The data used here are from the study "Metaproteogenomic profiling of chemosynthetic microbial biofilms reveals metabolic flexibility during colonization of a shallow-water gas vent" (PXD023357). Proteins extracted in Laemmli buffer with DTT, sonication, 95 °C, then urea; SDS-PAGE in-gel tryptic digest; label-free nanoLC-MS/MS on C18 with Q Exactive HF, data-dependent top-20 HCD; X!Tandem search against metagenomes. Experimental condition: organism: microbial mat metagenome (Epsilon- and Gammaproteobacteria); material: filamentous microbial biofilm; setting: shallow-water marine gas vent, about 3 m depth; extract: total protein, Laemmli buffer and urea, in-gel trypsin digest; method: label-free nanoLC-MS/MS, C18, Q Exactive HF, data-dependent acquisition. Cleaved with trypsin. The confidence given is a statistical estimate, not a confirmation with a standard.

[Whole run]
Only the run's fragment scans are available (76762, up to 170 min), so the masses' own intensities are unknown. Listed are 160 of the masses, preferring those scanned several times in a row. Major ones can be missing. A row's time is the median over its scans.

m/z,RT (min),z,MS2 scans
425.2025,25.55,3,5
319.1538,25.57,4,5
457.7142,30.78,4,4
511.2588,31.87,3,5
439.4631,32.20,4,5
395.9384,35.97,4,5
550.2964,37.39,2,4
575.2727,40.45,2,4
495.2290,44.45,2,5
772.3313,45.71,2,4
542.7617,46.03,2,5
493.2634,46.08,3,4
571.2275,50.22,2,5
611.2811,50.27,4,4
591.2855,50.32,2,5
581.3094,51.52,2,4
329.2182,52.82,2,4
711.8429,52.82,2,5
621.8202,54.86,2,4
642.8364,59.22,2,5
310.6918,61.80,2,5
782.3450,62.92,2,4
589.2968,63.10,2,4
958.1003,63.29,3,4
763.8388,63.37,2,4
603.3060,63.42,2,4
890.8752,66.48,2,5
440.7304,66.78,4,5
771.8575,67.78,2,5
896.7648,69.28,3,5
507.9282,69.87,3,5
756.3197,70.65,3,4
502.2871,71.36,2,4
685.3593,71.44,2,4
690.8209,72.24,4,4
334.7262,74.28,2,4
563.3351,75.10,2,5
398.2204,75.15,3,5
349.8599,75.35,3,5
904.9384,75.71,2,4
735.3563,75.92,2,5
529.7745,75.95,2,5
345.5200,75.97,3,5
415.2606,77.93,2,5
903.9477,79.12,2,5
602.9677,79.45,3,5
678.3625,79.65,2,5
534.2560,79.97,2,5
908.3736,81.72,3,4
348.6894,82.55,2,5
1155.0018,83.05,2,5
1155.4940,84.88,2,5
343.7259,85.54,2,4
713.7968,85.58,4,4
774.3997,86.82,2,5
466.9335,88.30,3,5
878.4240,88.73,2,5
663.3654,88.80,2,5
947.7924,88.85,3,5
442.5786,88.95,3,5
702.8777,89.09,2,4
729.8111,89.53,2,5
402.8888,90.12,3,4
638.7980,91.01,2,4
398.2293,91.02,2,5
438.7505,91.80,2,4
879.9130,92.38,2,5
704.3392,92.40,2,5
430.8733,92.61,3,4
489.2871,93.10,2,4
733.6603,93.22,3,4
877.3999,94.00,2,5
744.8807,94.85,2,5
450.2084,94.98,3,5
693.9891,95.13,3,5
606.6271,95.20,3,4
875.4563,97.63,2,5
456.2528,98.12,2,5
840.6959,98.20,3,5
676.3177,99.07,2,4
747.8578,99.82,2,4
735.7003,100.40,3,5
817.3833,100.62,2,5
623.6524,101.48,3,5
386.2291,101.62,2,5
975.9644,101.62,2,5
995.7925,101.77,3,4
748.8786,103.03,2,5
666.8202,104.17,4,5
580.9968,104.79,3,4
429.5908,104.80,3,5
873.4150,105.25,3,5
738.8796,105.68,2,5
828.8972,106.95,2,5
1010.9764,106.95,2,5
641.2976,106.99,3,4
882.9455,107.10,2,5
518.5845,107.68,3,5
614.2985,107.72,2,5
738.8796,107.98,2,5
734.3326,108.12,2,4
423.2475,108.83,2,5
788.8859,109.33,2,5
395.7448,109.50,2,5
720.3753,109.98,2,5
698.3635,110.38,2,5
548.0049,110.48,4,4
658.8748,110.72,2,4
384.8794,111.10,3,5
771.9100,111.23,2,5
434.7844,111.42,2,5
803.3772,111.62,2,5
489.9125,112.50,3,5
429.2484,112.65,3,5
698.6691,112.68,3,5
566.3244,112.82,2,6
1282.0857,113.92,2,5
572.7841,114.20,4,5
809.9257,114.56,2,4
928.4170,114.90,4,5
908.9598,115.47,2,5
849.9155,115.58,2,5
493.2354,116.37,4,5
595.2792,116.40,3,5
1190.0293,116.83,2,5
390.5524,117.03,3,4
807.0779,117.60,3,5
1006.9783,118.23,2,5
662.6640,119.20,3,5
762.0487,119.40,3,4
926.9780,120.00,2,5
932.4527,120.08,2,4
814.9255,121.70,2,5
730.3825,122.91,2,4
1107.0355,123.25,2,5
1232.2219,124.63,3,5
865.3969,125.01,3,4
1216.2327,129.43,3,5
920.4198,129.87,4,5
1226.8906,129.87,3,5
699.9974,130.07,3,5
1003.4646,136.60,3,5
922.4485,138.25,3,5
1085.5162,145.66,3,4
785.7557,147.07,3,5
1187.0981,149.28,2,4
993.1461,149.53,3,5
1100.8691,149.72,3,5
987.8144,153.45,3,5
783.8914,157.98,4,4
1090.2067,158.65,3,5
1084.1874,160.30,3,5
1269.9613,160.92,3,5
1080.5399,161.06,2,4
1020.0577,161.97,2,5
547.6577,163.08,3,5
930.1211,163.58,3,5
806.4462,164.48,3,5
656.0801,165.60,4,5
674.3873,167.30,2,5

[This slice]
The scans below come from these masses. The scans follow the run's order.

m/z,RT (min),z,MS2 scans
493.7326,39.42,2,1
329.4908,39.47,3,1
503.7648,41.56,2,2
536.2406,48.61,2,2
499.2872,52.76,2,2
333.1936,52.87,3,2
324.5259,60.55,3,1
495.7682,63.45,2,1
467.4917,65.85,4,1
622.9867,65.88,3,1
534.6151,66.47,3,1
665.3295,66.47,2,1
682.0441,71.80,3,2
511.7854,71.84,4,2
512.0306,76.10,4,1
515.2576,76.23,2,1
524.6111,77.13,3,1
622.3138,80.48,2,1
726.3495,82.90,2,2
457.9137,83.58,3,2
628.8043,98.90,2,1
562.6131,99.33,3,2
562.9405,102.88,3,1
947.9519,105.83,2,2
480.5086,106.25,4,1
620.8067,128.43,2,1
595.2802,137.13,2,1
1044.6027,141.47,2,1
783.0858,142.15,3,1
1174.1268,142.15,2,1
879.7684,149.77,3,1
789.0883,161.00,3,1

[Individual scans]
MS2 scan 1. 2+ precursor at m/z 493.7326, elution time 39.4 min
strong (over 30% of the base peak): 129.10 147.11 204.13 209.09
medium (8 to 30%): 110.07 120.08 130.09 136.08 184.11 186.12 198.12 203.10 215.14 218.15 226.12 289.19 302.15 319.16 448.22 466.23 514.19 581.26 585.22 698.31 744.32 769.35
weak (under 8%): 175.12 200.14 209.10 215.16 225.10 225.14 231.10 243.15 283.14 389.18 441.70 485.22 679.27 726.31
Peptide matches:
  NKYDFN(deam)GK, 99%
Marked peaks: 147.11 -> y1; 204.13 -> y2; 319.16 -> y3; 466.23 -> y4; 581.26 -> y5; 744.32 -> y6; 243.15 -> b2; 129.10 -> y1-H2O; 130.09 -> y1-NH3; 186.12 -> y2-H2O; 448.22 -> y4-H2O; 726.31 -> y6-H2O; 225.14 -> b2-H2O; 226.12 -> b2-NH3; 389.18 -> b3-NH3; 485.22 -> p-NH3²⁺; 120.08 -> imm(F); 136.08 -> imm(Y)

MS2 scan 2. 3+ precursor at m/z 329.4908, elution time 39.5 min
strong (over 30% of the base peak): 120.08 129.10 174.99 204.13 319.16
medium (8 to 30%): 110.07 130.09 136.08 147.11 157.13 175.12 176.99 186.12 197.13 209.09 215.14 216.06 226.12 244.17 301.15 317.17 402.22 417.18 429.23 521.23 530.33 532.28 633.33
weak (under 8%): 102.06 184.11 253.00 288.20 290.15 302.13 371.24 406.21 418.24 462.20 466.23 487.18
Peptide matches:
  AYTNAFDGK, 60%
  NKYDFN(deam)GK, 30%
Marked peaks for the first candidate: 147.11 -> y1; 204.13 -> y2; 319.16 -> y3; 466.23 -> y4; 521.23 -> b5; 129.10 -> y1-H2O; 130.09 -> y1-NH3; 186.12 -> y2-H2O; 301.15 -> y3-H2O; 302.13 -> y3-NH3; 120.08 -> imm(F); 136.08 -> imm(Y)

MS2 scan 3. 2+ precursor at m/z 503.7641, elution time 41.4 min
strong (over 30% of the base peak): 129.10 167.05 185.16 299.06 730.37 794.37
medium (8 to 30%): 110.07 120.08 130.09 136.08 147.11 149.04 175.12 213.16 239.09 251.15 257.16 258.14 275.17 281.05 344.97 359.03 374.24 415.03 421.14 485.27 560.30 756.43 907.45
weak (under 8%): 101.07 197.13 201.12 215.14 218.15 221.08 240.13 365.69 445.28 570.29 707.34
Peptide matches:
  VLSM(ox)DAVQK, 99%
Marked peaks: 147.11 -> y1; 275.17 -> y2; 374.24 -> y3; 445.28 -> y4; 560.30 -> y5; 707.34 -> y6; 794.37 -> y7; 907.45 -> y8; 213.16 -> b2; 129.10 -> y1-H2O; 130.09 -> y1-NH3; 257.16 -> y2-H2O; 258.14 -> y2-NH3; 730.37 -> y7-CH4SO; 185.16 -> a2; 421.14 -> internal SM(ox)DA; 101.07 -> imm(Q)

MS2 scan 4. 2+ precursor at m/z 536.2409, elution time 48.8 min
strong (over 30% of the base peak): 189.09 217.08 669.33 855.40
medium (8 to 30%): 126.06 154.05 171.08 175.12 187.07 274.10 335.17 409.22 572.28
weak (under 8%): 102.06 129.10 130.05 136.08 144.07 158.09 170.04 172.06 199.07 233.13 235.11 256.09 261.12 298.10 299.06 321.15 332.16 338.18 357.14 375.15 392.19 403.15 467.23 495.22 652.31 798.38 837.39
Peptide matches:
  SEGEPYAYR, 99%
Marked peaks: 175.12 -> y1; 338.18 -> y2; 409.22 -> y3; 572.28 -> y4; 669.33 -> y5; 335.17 -> y5²⁺; 798.38 -> y6; 855.40 -> y7; 217.08 -> b2; 274.10 -> b3; 403.15 -> b4; 158.09 -> y1-NH3; 321.15 -> y2-NH3; 392.19 -> y3-NH3; 652.31 -> y5-NH3; 837.39 -> y7-H2O; 199.07 -> b2-H2O; 256.09 -> b3-H2O; 189.09 -> a2; 375.15 -> a4; 187.07 -> internal EG; 233.13 -> internal PY-CO; 235.11 -> internal YA; 261.12 -> internal PY; 332.16 -> internal PYA; 495.22 -> internal PYAY; 102.06 -> imm(E); 136.08 -> imm(Y)

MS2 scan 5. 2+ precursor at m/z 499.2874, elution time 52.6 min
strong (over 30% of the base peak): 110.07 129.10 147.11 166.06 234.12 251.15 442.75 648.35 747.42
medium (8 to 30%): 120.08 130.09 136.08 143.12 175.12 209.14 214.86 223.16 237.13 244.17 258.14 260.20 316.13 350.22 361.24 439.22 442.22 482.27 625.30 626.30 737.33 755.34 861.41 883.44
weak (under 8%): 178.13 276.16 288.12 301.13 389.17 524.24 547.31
Peptide matches:
  IHVTADTLK, 99%
Marked peaks: 147.11 -> y1; 260.20 -> y2; 361.24 -> y3; 547.31 -> y5; 648.35 -> y6; 747.42 -> y7; 442.75 -> y8²⁺; 251.15 -> b2; 350.22 -> b3; 129.10 -> y1-H2O; 130.09 -> y1-NH3; 223.16 -> a2; 209.14 -> internal HV-CO; 237.13 -> internal HV; 288.12 -> internal TAD; 389.17 -> internal TADT; 110.07 -> imm(H)

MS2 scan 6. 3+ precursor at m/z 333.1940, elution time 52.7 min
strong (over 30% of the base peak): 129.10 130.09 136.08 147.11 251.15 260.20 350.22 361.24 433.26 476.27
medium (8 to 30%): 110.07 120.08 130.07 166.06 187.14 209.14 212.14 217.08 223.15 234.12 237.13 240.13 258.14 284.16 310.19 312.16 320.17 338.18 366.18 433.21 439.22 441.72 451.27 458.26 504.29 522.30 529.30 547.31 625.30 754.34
Same neutral mass as scan 5, at another charge and at about the same time. Shared peaks include scan 5's b2, b3, y1, y2, y3 and y5.
Peptide matches:
  IHVTADTLK, 99%
Marked peaks: 147.11 -> y1; 260.20 -> y2; 361.24 -> y3; 476.27 -> y4; 547.31 -> y5; 251.15 -> b2; 350.22 -> b3; 451.27 -> b4; 522.30 -> b5; 129.10 -> y1-H2O; 130.09 -> y1-NH3; 458.26 -> y4-H2O; 529.30 -> y5-H2O; 433.26 -> b4-H2O; 504.29 -> b5-H2O; 223.15 -> a2; 209.14 -> internal HV-CO; 217.08 -> internal DT; 237.13 -> internal HV; 320.17 -> internal HVT-H2O; 338.18 -> internal HVT; 110.07 -> imm(H)

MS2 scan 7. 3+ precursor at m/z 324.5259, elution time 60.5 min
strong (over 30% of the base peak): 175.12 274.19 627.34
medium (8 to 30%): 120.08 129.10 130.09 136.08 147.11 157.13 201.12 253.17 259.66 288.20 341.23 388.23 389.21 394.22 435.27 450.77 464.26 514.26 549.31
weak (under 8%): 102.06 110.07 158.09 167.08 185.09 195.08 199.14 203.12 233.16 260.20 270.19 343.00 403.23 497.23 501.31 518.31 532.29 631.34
Peptide matches:
  ALRLEDVR, 99%
Marked peaks: 175.12 -> y1; 274.19 -> y2; 389.21 -> y3; 631.34 -> y5; 394.22 -> y6²⁺; 450.77 -> y7²⁺; 341.23 -> b3; 158.09 -> y1-NH3; 157.13 -> a2; 514.26 -> internal RLED; 102.06 -> imm(E)

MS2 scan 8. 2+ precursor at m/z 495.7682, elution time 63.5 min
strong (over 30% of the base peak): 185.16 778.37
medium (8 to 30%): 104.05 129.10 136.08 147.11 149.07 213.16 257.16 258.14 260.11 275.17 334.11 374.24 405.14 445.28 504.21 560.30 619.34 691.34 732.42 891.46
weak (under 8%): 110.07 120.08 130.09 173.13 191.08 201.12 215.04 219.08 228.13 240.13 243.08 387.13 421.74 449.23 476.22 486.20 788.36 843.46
Relative to scan 3, the neutral mass is about 15.99 Da lighter. Recurring here: scan 3's b2, y1, y2, y3, y4 and y5. Shifted by that mass: scan 3's y6 to 691.34, y7 to 778.37, y8 to 891.46.
Peptide matches:
  VLSMDAVQK, 99%
Marked peaks: 147.11 -> y1; 275.17 -> y2; 374.24 -> y3; 445.28 -> y4; 560.30 -> y5; 691.34 -> y6; 778.37 -> y7; 891.46 -> y8; 213.16 -> b2; 129.10 -> y1-H2O; 130.09 -> y1-NH3; 257.16 -> y2-H2O; 258.14 -> y2-NH3; 185.16 -> a2; 173.13 -> internal LS-CO; 191.08 -> internal SM-CO; 201.12 -> internal LS; 219.08 -> internal SM; 228.13 -> internal VQ; 334.11 -> internal SMD; 405.14 -> internal SMDA; 104.05 -> imm(M)

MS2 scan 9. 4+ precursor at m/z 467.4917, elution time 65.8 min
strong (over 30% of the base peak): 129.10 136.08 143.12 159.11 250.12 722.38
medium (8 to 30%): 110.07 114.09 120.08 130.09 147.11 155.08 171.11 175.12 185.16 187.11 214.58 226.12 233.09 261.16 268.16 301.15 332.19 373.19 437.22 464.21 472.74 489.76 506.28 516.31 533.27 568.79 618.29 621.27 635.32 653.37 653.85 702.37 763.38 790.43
Peptide matches:
  SVNYPGLASNANYALANK, 90%
Marked peaks: 147.11 -> y1; 261.16 -> y2; 332.19 -> y3; 516.31 -> y5; 489.76 -> y9²⁺; 533.27 -> y10²⁺; 568.79 -> y11²⁺; 653.85 -> y13²⁺; 702.37 -> y14²⁺; 187.11 -> b2; 301.15 -> b3; 464.21 -> b4; 618.29 -> b6; 129.10 -> y1-H2O; 130.09 -> y1-NH3; 159.11 -> a2; 143.12 -> internal GL-CO; 155.08 -> internal PG; 171.11 -> internal GL; 268.16 -> internal PGL; 136.08 -> imm(Y)

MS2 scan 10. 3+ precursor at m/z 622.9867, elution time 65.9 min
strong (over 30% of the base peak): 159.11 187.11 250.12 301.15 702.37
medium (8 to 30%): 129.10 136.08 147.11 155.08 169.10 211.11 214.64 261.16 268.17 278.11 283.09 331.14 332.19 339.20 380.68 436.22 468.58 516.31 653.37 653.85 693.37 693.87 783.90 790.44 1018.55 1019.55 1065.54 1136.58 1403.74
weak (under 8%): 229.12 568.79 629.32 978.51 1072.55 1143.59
Same neutral mass as scan 9, in a different charge state and at about the same time. Recurring here: scan 9's b3, y1, y2, y3, y5, y11²⁺, y13²⁺ and y14²⁺.
Peptide matches:
  SVNYPGLASNANYALANK, 90%
Marked peaks: 147.11 -> y1; 261.16 -> y2; 332.19 -> y3; 516.31 -> y5; 978.51 -> y9; 1065.54 -> y10; 1136.58 -> y11; 568.79 -> y11²⁺; 653.85 -> y13²⁺; 1403.74 -> y14; 702.37 -> y14²⁺; 783.90 -> y15²⁺; 187.11 -> b2; 301.15 -> b3; 129.10 -> y1-H2O; 693.37 -> y14-H2O²⁺; 693.87 -> y14-NH3²⁺; 169.10 -> b2-H2O; 159.11 -> a2; 155.08 -> internal PG; 250.12 -> internal NY-CO; 268.17 -> internal PGL; 278.11 -> internal NY; 339.20 -> internal PGLA; 136.08 -> imm(Y)

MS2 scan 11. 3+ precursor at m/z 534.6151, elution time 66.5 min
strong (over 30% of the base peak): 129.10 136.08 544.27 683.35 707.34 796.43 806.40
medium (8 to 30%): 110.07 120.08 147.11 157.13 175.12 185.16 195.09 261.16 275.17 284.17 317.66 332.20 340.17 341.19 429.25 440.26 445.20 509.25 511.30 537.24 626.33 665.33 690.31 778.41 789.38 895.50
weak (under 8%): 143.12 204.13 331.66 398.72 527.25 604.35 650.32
Peptide matches:
  SDKNVYVIGDAVGHK, 99%
Marked peaks: 147.11 -> y1; 284.17 -> y2; 341.19 -> y3; 440.26 -> y4; 511.30 -> y5; 626.33 -> y6; 683.35 -> y7; 796.43 -> y8; 398.72 -> y8²⁺; 895.50 -> y9; 445.20 -> b4; 544.27 -> b5; 707.34 -> b6; 806.40 -> b7; 129.10 -> y1-H2O; 665.33 -> y7-H2O; 778.41 -> y8-H2O; 527.25 -> b5-NH3; 690.31 -> b6-NH3; 789.38 -> b7-NH3; 195.09 -> internal GH; 110.07 -> imm(H); 136.08 -> imm(Y)

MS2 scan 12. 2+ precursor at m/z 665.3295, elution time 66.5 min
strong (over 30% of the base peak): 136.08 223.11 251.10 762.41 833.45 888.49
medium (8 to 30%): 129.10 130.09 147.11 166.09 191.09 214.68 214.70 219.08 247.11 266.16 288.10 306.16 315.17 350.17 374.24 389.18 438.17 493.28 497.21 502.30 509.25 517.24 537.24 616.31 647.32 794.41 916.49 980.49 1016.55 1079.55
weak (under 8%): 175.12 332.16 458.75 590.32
Peptide matches:
  SYVM(ox)APYQQVK, 99%
Marked peaks: 147.11 -> y1; 374.24 -> y3; 502.30 -> y4; 762.41 -> y6; 833.45 -> y7; 980.49 -> y8; 1079.55 -> y9; 251.10 -> b2; 350.17 -> b3; 497.21 -> b4; 129.10 -> y1-H2O; 130.09 -> y1-NH3; 916.49 -> y8-CH4SO; 332.16 -> b3-H2O; 223.11 -> a2; 191.09 -> internal M(ox)A-CO; 219.08 -> internal M(ox)A; 247.11 -> internal VM(ox); 389.18 -> internal PYQ; 517.24 -> internal PYQQ; 616.31 -> internal PYQQV; 136.08 -> imm(Y)
Probably co-isolated: NSLQGGALTQVSR/2 at m/z 665.86, with 175.12 -> y1; 315.17 -> b3; 590.32 -> y5; 888.49 -> y9; 1016.55 -> y10

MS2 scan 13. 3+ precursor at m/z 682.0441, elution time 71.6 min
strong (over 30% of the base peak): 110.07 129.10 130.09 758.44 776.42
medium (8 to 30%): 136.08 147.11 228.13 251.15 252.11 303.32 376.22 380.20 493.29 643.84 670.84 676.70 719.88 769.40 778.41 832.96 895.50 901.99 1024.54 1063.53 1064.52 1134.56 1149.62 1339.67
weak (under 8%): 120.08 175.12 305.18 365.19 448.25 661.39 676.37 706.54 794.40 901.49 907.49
Peptide matches:
  KNHIIVSEVEHPATIASAK, 99%
Marked peaks: 147.11 -> y1; 305.18 -> y3; 376.22 -> y4; 661.39 -> y7; 758.44 -> y8; 895.50 -> y9; 448.25 -> y9²⁺; 1024.54 -> y10; 1339.67 -> y13; 719.88 -> y14²⁺; 776.42 -> y15²⁺; 832.96 -> y16²⁺; 901.49 -> y17²⁺; 380.20 -> b3; 493.29 -> b4; 1149.62 -> b10; 643.84 -> b11²⁺; 778.41 -> b14²⁺; 129.10 -> y1-H2O; 130.09 -> y1-NH3; 769.40 -> b14-H2O²⁺; 676.37 -> p-NH3³⁺; 251.15 -> internal HI; 252.11 -> internal NH; 365.19 -> internal NHI; 110.07 -> imm(H)

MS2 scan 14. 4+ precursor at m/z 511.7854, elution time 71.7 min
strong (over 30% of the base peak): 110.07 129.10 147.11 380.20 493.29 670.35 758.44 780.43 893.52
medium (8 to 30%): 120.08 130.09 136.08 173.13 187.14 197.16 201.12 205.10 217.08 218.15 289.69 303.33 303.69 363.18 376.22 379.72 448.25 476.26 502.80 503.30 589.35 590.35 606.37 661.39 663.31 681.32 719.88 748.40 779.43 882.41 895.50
The same neutral mass as scan 13, in a different charge state and at about the same time. Shared peaks include scan 13's b4, y1, y4, y7, y8, y9, y9²⁺ and y14²⁺.
Peptide matches:
  KNHIIVSEVEHPATIASAK, 99%
Marked peaks: 147.11 -> y1; 218.15 -> y2; 376.22 -> y4; 590.35 -> y6; 661.39 -> y7; 758.44 -> y8; 379.72 -> y8²⁺; 895.50 -> y9; 448.25 -> y9²⁺; 670.35 -> y13²⁺; 719.88 -> y14²⁺; 380.20 -> b3; 493.29 -> b4; 606.37 -> b5; 303.69 -> b5²⁺; 129.10 -> y1-H2O; 130.09 -> y1-NH3; 201.12 -> y2-NH3; 363.18 -> b3-NH3; 476.26 -> b4-NH3; 589.35 -> b5-NH3; 217.08 -> internal SE; 110.07 -> imm(H)

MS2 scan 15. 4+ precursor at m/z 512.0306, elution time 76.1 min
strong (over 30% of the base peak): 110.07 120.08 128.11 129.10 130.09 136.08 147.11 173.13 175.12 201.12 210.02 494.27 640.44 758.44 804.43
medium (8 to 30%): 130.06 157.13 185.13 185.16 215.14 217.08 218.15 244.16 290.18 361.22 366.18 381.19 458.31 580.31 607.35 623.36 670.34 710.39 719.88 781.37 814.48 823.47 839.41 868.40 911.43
Compared with scan 14, this peptide measures about 0.98 Da heavier. Shared peaks include scan 14's y1, y2, y8, y13²⁺ and y14²⁺. Moved by the same mass: that scan's b3 to 381.19, b4 to 494.27, b5 to 607.35.
Peptide matches:
  KN(deam)HIIVSEVEHPATIASAK, 85%
Marked peaks: 147.11 -> y1; 218.15 -> y2; 758.44 -> y8; 670.34 -> y13²⁺; 719.88 -> y14²⁺; 381.19 -> b3; 494.27 -> b4; 607.35 -> b5; 129.10 -> y1-H2O; 130.09 -> y1-NH3; 201.12 -> y2-NH3; 366.18 -> internal N(deam)HI; 110.07 -> imm(H)

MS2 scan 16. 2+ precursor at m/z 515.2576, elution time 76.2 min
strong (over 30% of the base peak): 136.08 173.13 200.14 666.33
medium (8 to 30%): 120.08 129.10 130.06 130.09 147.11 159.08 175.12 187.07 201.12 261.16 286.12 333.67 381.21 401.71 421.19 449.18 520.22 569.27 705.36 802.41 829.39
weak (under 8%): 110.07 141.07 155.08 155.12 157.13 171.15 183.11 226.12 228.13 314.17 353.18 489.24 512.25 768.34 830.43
Peptide matches:
  SIYPGMYAK, 99%
Marked peaks: 147.11 -> y1; 381.21 -> y3; 512.25 -> y4; 569.27 -> y5; 666.33 -> y6; 333.67 -> y6²⁺; 829.39 -> y7; 201.12 -> b2; 129.10 -> y1-H2O; 130.09 -> y1-NH3; 200.14 -> y2-H2O; 183.11 -> b2-H2O; 173.13 -> a2; 155.08 -> internal PG; 286.12 -> internal PGM; 449.18 -> internal YPGM; 520.22 -> internal PGMYA; 136.08 -> imm(Y)

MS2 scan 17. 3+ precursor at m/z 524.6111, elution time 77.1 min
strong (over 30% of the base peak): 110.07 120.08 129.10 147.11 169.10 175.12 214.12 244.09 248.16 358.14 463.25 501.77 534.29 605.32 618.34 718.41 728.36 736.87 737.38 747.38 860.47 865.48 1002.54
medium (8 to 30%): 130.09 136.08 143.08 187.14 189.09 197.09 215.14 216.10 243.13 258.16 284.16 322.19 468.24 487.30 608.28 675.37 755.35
Peptide matches:
  VNENLHFLAASQTK, 99%
Marked peaks: 147.11 -> y1; 248.16 -> y2; 463.25 -> y4; 534.29 -> y5; 605.32 -> y6; 718.41 -> y7; 865.48 -> y8; 1002.54 -> y9; 501.77 -> y9²⁺; 736.87 -> y13²⁺; 214.12 -> b2; 129.10 -> y1-H2O; 130.09 -> y1-NH3; 728.36 -> y13-NH3²⁺; 197.09 -> b2-NH3; 143.08 -> internal AA; 216.10 -> internal SQ; 244.09 -> internal NE; 358.14 -> internal NEN; 110.07 -> imm(H); 120.08 -> imm(F); 737.38 -> y13²⁺ isotope

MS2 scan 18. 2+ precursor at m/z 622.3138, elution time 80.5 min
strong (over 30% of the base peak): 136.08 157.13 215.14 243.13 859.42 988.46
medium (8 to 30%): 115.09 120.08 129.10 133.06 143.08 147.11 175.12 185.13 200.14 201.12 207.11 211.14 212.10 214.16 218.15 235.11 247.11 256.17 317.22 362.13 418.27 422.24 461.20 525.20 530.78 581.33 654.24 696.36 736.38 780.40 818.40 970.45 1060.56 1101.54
Peptide matches:
  AALEYDYTVAK, 99%
Marked peaks: 147.11 -> y1; 218.15 -> y2; 317.22 -> y3; 418.27 -> y4; 581.33 -> y5; 696.36 -> y6; 859.42 -> y7; 988.46 -> y8; 1101.54 -> y9; 143.08 -> b2; 256.17 -> b3; 129.10 -> y1-H2O; 200.14 -> y2-H2O; 201.12 -> y2-NH3; 970.45 -> y8-H2O; 115.09 -> a2; 157.13 -> internal AL-CO; 185.13 -> internal AL; 215.14 -> internal LE-CO; 243.13 -> internal LE; 136.08 -> imm(Y)

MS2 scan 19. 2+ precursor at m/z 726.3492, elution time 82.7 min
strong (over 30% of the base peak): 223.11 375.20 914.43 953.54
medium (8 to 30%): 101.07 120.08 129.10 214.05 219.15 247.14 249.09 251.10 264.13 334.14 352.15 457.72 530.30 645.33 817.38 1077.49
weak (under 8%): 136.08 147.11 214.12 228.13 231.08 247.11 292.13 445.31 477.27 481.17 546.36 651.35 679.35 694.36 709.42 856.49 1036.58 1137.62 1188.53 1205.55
Peptide matches:
  FVQYPGDDNALGR, 99%
Marked peaks: 530.30 -> y5; 645.33 -> y6; 817.38 -> y8; 914.43 -> y9; 457.72 -> y9²⁺; 1077.49 -> y10; 1205.55 -> y11; 247.14 -> b2; 375.20 -> b3; 1188.53 -> y11-NH3; 219.15 -> a2; 228.13 -> internal VQ; 264.13 -> internal QY-CO; 292.13 -> internal QY; 101.07 -> imm(Q); 120.08 -> imm(F); 136.08 -> imm(Y)
Probably co-isolated: SYTM(ox)PFYTGLKK/2 at m/z 726.37, with 147.11 -> y1; 251.10 -> b2; 352.15 -> b3; 445.31 -> y4; 546.36 -> y5; 709.42 -> y6; 856.49 -> y7; 953.54 -> y8

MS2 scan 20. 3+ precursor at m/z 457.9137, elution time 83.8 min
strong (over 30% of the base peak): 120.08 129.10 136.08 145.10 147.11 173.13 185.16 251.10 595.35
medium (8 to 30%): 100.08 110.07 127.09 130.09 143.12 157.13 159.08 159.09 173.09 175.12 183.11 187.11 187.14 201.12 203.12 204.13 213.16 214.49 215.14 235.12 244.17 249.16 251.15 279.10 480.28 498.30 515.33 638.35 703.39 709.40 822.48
Peptide matches:
  ATVDYLNPHLTK, 99%
Marked peaks: 147.11 -> y1; 498.30 -> y4; 595.35 -> y5; 709.40 -> y6; 822.48 -> y7; 173.09 -> b2; 129.10 -> y1-H2O; 130.09 -> y1-NH3; 145.10 -> a2; 244.17 -> a3; 110.07 -> imm(H); 136.08 -> imm(Y)

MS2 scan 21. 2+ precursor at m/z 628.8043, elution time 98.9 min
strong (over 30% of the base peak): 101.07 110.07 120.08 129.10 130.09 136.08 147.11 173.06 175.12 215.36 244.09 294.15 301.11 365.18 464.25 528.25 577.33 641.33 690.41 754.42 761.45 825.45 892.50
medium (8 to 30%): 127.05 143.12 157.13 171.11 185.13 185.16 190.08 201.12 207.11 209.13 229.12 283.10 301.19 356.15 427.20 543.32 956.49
Peptide matches:
  GDQMALLYAM(ox)K, 99%
Marked peaks: 147.11 -> y1; 294.15 -> y2; 365.18 -> y3; 528.25 -> y4; 641.33 -> y5; 754.42 -> y6; 825.45 -> y7; 956.49 -> y8; 173.06 -> b2; 301.11 -> b3; 129.10 -> y1-H2O; 130.09 -> y1-NH3; 301.19 -> y3-CH4SO; 464.25 -> y4-CH4SO; 577.33 -> y5-CH4SO; 690.41 -> y6-CH4SO; 761.45 -> y7-CH4SO; 892.50 -> y8-CH4SO; 283.10 -> b3-H2O; 157.13 -> internal AL-CO; 185.13 -> internal AL; 244.09 -> internal DQ; 101.07 -> imm(Q); 136.08 -> imm(Y)

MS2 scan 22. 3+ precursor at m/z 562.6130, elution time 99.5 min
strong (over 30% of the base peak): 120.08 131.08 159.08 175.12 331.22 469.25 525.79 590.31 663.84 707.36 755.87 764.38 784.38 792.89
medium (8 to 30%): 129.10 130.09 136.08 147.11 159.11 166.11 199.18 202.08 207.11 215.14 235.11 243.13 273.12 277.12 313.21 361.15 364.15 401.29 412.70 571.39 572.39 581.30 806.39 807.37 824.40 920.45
Peptide matches:
  TGNTFDIISYGADRR, 99%
Marked peaks: 175.12 -> y1; 331.22 -> y2; 166.11 -> y2²⁺; 824.40 -> y7; 412.70 -> y7²⁺; 469.25 -> y8²⁺; 525.79 -> y9²⁺; 707.36 -> y12²⁺; 764.38 -> y13²⁺; 792.89 -> y14²⁺; 159.08 -> b2; 273.12 -> b3; 313.21 -> y2-H2O; 806.39 -> y7-H2O; 807.37 -> y7-NH3; 920.45 -> y8-NH3; 755.87 -> y13-NH3²⁺; 784.38 -> y14-NH3²⁺; 131.08 -> a2; 364.15 -> internal TFD; 120.08 -> imm(F); 136.08 -> imm(Y)

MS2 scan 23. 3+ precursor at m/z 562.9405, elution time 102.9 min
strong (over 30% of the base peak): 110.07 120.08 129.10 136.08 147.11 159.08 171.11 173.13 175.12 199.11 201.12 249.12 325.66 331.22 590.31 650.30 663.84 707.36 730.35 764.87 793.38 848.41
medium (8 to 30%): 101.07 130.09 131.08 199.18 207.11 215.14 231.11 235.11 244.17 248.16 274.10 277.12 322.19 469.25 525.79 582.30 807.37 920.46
Compared with scan 22, this peptide measures about 0.98 Da heavier. The peaks in common include scan 22's b2, y1, y2, y8²⁺, y9²⁺ and y12²⁺. Shifted by that mass, divided by the ion's charge: scan 22's b3 to 274.10, y13²⁺ to 764.87, y14²⁺ to 793.38.
Peptide matches:
  TGN(deam)TFDIISYGADRR, 99%
Marked peaks: 175.12 -> y1; 331.22 -> y2; 469.25 -> y8²⁺; 525.79 -> y9²⁺; 707.36 -> y12²⁺; 764.87 -> y13²⁺; 793.38 -> y14²⁺; 159.08 -> b2; 274.10 -> b3; 807.37 -> y7-NH3; 920.46 -> y8-NH3; 131.08 -> a2; 120.08 -> imm(F); 136.08 -> imm(Y)

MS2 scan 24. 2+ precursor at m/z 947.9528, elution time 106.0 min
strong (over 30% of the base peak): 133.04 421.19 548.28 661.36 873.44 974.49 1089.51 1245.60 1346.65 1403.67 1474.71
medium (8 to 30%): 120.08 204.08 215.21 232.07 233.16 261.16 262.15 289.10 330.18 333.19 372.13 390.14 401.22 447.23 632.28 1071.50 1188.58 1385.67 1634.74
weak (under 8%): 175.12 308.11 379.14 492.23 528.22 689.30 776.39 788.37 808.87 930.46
Peptide matches:
  LFC(cam)AGSGIN(deam)TPDITNASR, 99%
Marked peaks: 175.12 -> y1; 262.15 -> y2; 333.19 -> y3; 447.23 -> y4; 548.28 -> y5; 661.36 -> y6; 776.39 -> y7; 873.44 -> y8; 974.49 -> y9; 1089.51 -> y10; 1346.65 -> y13; 1403.67 -> y14; 1474.71 -> y15; 1634.74 -> y16; 261.16 -> b2; 421.19 -> b3; 492.23 -> b4; 1071.50 -> y10-H2O; 1385.67 -> y14-H2O; 808.87 -> y16-H2O²⁺; 788.37 -> b8-H2O; 233.16 -> a2; 204.08 -> internal C(cam)A-CO; 232.07 -> internal C(cam)A; 289.10 -> internal C(cam)AG; 308.11 -> internal FC(cam); 379.14 -> internal FC(cam)A; 120.08 -> imm(F); 133.04 -> imm(C(cam))

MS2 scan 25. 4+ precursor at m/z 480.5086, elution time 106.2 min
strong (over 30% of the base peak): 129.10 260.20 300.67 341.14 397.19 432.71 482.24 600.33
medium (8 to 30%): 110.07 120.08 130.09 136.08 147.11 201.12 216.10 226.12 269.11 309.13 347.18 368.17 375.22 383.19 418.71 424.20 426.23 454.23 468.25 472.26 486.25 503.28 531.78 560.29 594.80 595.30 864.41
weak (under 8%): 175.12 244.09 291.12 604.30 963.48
Peptide matches:
  GNHIFSHAVVGSIPQDLK, 99%
Marked peaks: 147.11 -> y1; 260.20 -> y2; 375.22 -> y3; 503.28 -> y4; 600.33 -> y5; 300.67 -> y5²⁺; 309.13 -> b3; 397.19 -> b7²⁺; 864.41 -> b8; 432.71 -> b8²⁺; 963.48 -> b9; 482.24 -> b9²⁺; 531.78 -> b10²⁺; 560.29 -> b11²⁺; 129.10 -> y1-H2O; 130.09 -> y1-NH3; 486.25 -> y4-NH3; 291.12 -> b3-H2O; 424.20 -> b8-NH3²⁺; 594.80 -> b12-H2O²⁺; 201.12 -> internal SI; 216.10 -> internal QD-CO; 226.12 -> internal PQ; 244.09 -> internal QD; 341.14 -> internal PQD; 426.23 -> internal SIPQ; 454.23 -> internal IPQD; 110.07 -> imm(H); 120.08 -> imm(F); 595.30 -> b12-H2O²⁺ isotope

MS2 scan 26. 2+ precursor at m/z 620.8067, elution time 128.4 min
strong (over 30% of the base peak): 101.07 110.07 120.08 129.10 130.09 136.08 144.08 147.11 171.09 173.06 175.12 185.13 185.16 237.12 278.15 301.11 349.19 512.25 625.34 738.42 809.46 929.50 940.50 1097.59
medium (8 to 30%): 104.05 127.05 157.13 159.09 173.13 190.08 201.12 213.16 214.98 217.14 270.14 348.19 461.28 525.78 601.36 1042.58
Relative to scan 21, this peptide measures about 16.00 Da lighter. The peaks in common include scan 21's b2, b3 and y1. Shifted by that mass: scan 21's y2 to 278.15, y3 to 349.19, y4 to 512.25, y5 to 625.34, y6 to 738.42.
Peptide matches:
  GDQMALLYAMK, 99%
Marked peaks: 147.11 -> y1; 278.15 -> y2; 349.19 -> y3; 512.25 -> y4; 625.34 -> y5; 738.42 -> y6; 809.46 -> y7; 940.50 -> y8; 173.06 -> b2; 301.11 -> b3; 129.10 -> y1-H2O; 130.09 -> y1-NH3; 157.13 -> internal AL-CO; 185.13 -> internal AL; 348.19 -> internal LYA; 461.28 -> internal ALLY; 101.07 -> imm(Q); 104.05 -> imm(M); 136.08 -> imm(Y)

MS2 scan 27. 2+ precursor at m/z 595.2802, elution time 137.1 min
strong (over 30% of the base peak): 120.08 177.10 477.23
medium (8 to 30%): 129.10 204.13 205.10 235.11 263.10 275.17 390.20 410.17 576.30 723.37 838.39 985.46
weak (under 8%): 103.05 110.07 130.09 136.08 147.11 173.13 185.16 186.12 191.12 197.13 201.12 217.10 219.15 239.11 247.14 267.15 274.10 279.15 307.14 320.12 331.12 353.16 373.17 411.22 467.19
Peptide matches:
  GFFDFVSDAGK, 99%
Marked peaks: 147.11 -> y1; 204.13 -> y2; 275.17 -> y3; 390.20 -> y4; 477.23 -> y5; 576.30 -> y6; 723.37 -> y7; 838.39 -> y8; 985.46 -> y9; 205.10 -> b2; 467.19 -> b4; 129.10 -> y1-H2O; 130.09 -> y1-NH3; 186.12 -> y2-H2O; 373.17 -> y4-NH3; 177.10 -> a2; 219.15 -> internal FV-CO; 235.11 -> internal FD-CO; 247.14 -> internal FV; 263.10 -> internal FD; 274.10 -> internal SDA; 331.12 -> internal SDAG; 410.17 -> internal FFD; 120.08 -> imm(F)

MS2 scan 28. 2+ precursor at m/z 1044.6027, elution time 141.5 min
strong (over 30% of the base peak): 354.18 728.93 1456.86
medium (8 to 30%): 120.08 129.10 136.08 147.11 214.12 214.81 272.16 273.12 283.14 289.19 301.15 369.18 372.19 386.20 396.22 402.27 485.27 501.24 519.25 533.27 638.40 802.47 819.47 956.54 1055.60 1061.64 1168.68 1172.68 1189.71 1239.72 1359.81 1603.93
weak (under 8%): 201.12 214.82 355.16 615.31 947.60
Peptide matches:
  VNSAIFPGLQGGPLVHVIAAK, 99%
Marked peaks: 147.11 -> y1; 289.19 -> y3; 402.27 -> y4; 638.40 -> y6; 947.60 -> y9; 1061.64 -> y11; 1189.71 -> y12; 1359.81 -> y14; 1456.86 -> y15; 728.93 -> y15²⁺; 1603.93 -> y16; 802.47 -> y16²⁺; 214.12 -> b2; 301.15 -> b3; 372.19 -> b4; 485.27 -> b5; 129.10 -> y1-H2O; 201.12 -> y2-NH3; 272.16 -> y3-NH3; 1172.68 -> y12-NH3; 283.14 -> b3-H2O; 354.18 -> b4-H2O; 355.16 -> b4-NH3; 615.31 -> b6-NH3; 273.12 -> internal NSA; 386.20 -> internal NSAI; 396.22 -> internal PGLQ; 120.08 -> imm(F)

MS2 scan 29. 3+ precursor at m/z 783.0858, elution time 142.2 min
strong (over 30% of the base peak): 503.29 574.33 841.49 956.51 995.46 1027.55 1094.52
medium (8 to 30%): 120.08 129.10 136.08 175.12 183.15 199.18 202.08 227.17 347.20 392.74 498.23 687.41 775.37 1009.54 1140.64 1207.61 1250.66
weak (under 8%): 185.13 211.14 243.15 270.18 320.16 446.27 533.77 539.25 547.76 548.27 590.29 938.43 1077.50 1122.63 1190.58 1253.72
Peptide matches: unknown

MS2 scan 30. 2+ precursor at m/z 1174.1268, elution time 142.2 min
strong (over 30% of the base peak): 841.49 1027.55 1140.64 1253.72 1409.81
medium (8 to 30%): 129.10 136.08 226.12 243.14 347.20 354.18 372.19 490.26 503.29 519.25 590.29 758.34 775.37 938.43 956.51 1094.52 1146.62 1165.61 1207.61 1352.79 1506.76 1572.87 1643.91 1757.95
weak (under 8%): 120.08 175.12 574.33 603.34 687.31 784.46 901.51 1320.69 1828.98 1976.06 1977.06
Peptide matches: not identified

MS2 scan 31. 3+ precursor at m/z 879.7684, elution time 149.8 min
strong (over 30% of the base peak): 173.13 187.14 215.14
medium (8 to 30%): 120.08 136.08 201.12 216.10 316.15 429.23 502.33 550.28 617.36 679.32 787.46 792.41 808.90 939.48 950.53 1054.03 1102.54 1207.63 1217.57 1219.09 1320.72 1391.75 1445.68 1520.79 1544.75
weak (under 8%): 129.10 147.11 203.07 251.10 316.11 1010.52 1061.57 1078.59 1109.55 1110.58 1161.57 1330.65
Peptide matches: unidentified

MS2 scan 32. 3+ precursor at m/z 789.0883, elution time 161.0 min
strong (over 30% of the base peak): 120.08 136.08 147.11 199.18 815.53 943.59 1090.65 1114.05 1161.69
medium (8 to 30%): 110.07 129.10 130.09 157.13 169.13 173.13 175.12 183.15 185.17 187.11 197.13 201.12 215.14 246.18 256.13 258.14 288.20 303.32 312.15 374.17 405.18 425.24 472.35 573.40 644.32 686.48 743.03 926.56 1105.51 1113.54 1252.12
Peptide matches: no reliable match

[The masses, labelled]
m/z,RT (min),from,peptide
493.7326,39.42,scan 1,NKYDFN(deam)GK
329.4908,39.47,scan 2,AYTNAFDGK (uncertain)
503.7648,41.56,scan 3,VLSM(ox)DAVQK
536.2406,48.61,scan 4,SEGEPYAYR
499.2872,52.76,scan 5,IHVTADTLK
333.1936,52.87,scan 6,IHVTADTLK
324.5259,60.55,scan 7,ALRLEDVR
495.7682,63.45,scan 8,VLSMDAVQK
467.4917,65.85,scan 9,SVNYPGLASNANYALANK
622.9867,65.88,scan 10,SVNYPGLASNANYALANK
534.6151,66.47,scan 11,SDKNVYVIGDAVGHK
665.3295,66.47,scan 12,SYVM(ox)APYQQVK
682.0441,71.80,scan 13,KNHIIVSEVEHPATIASAK
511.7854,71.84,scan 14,KNHIIVSEVEHPATIASAK
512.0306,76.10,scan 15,KN(deam)HIIVSEVEHPATIASAK
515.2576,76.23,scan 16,SIYPGMYAK
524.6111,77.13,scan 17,VNENLHFLAASQTK
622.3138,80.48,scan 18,AALEYDYTVAK
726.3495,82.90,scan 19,FVQYPGDDNALGR
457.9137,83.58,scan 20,ATVDYLNPHLTK
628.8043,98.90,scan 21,GDQMALLYAM(ox)K
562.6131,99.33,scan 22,TGNTFDIISYGADRR
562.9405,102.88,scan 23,TGN(deam)TFDIISYGADRR
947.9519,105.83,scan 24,LFC(cam)AGSGIN(deam)TPDITNASR
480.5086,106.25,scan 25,GNHIFSHAVVGSIPQDLK
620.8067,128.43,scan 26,GDQMALLYAMK
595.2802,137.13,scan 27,GFFDFVSDAGK
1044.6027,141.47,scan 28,VNSAIFPGLQGGPLVHVIAAK
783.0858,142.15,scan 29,no label
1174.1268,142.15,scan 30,no label
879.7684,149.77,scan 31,no label
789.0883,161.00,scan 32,no label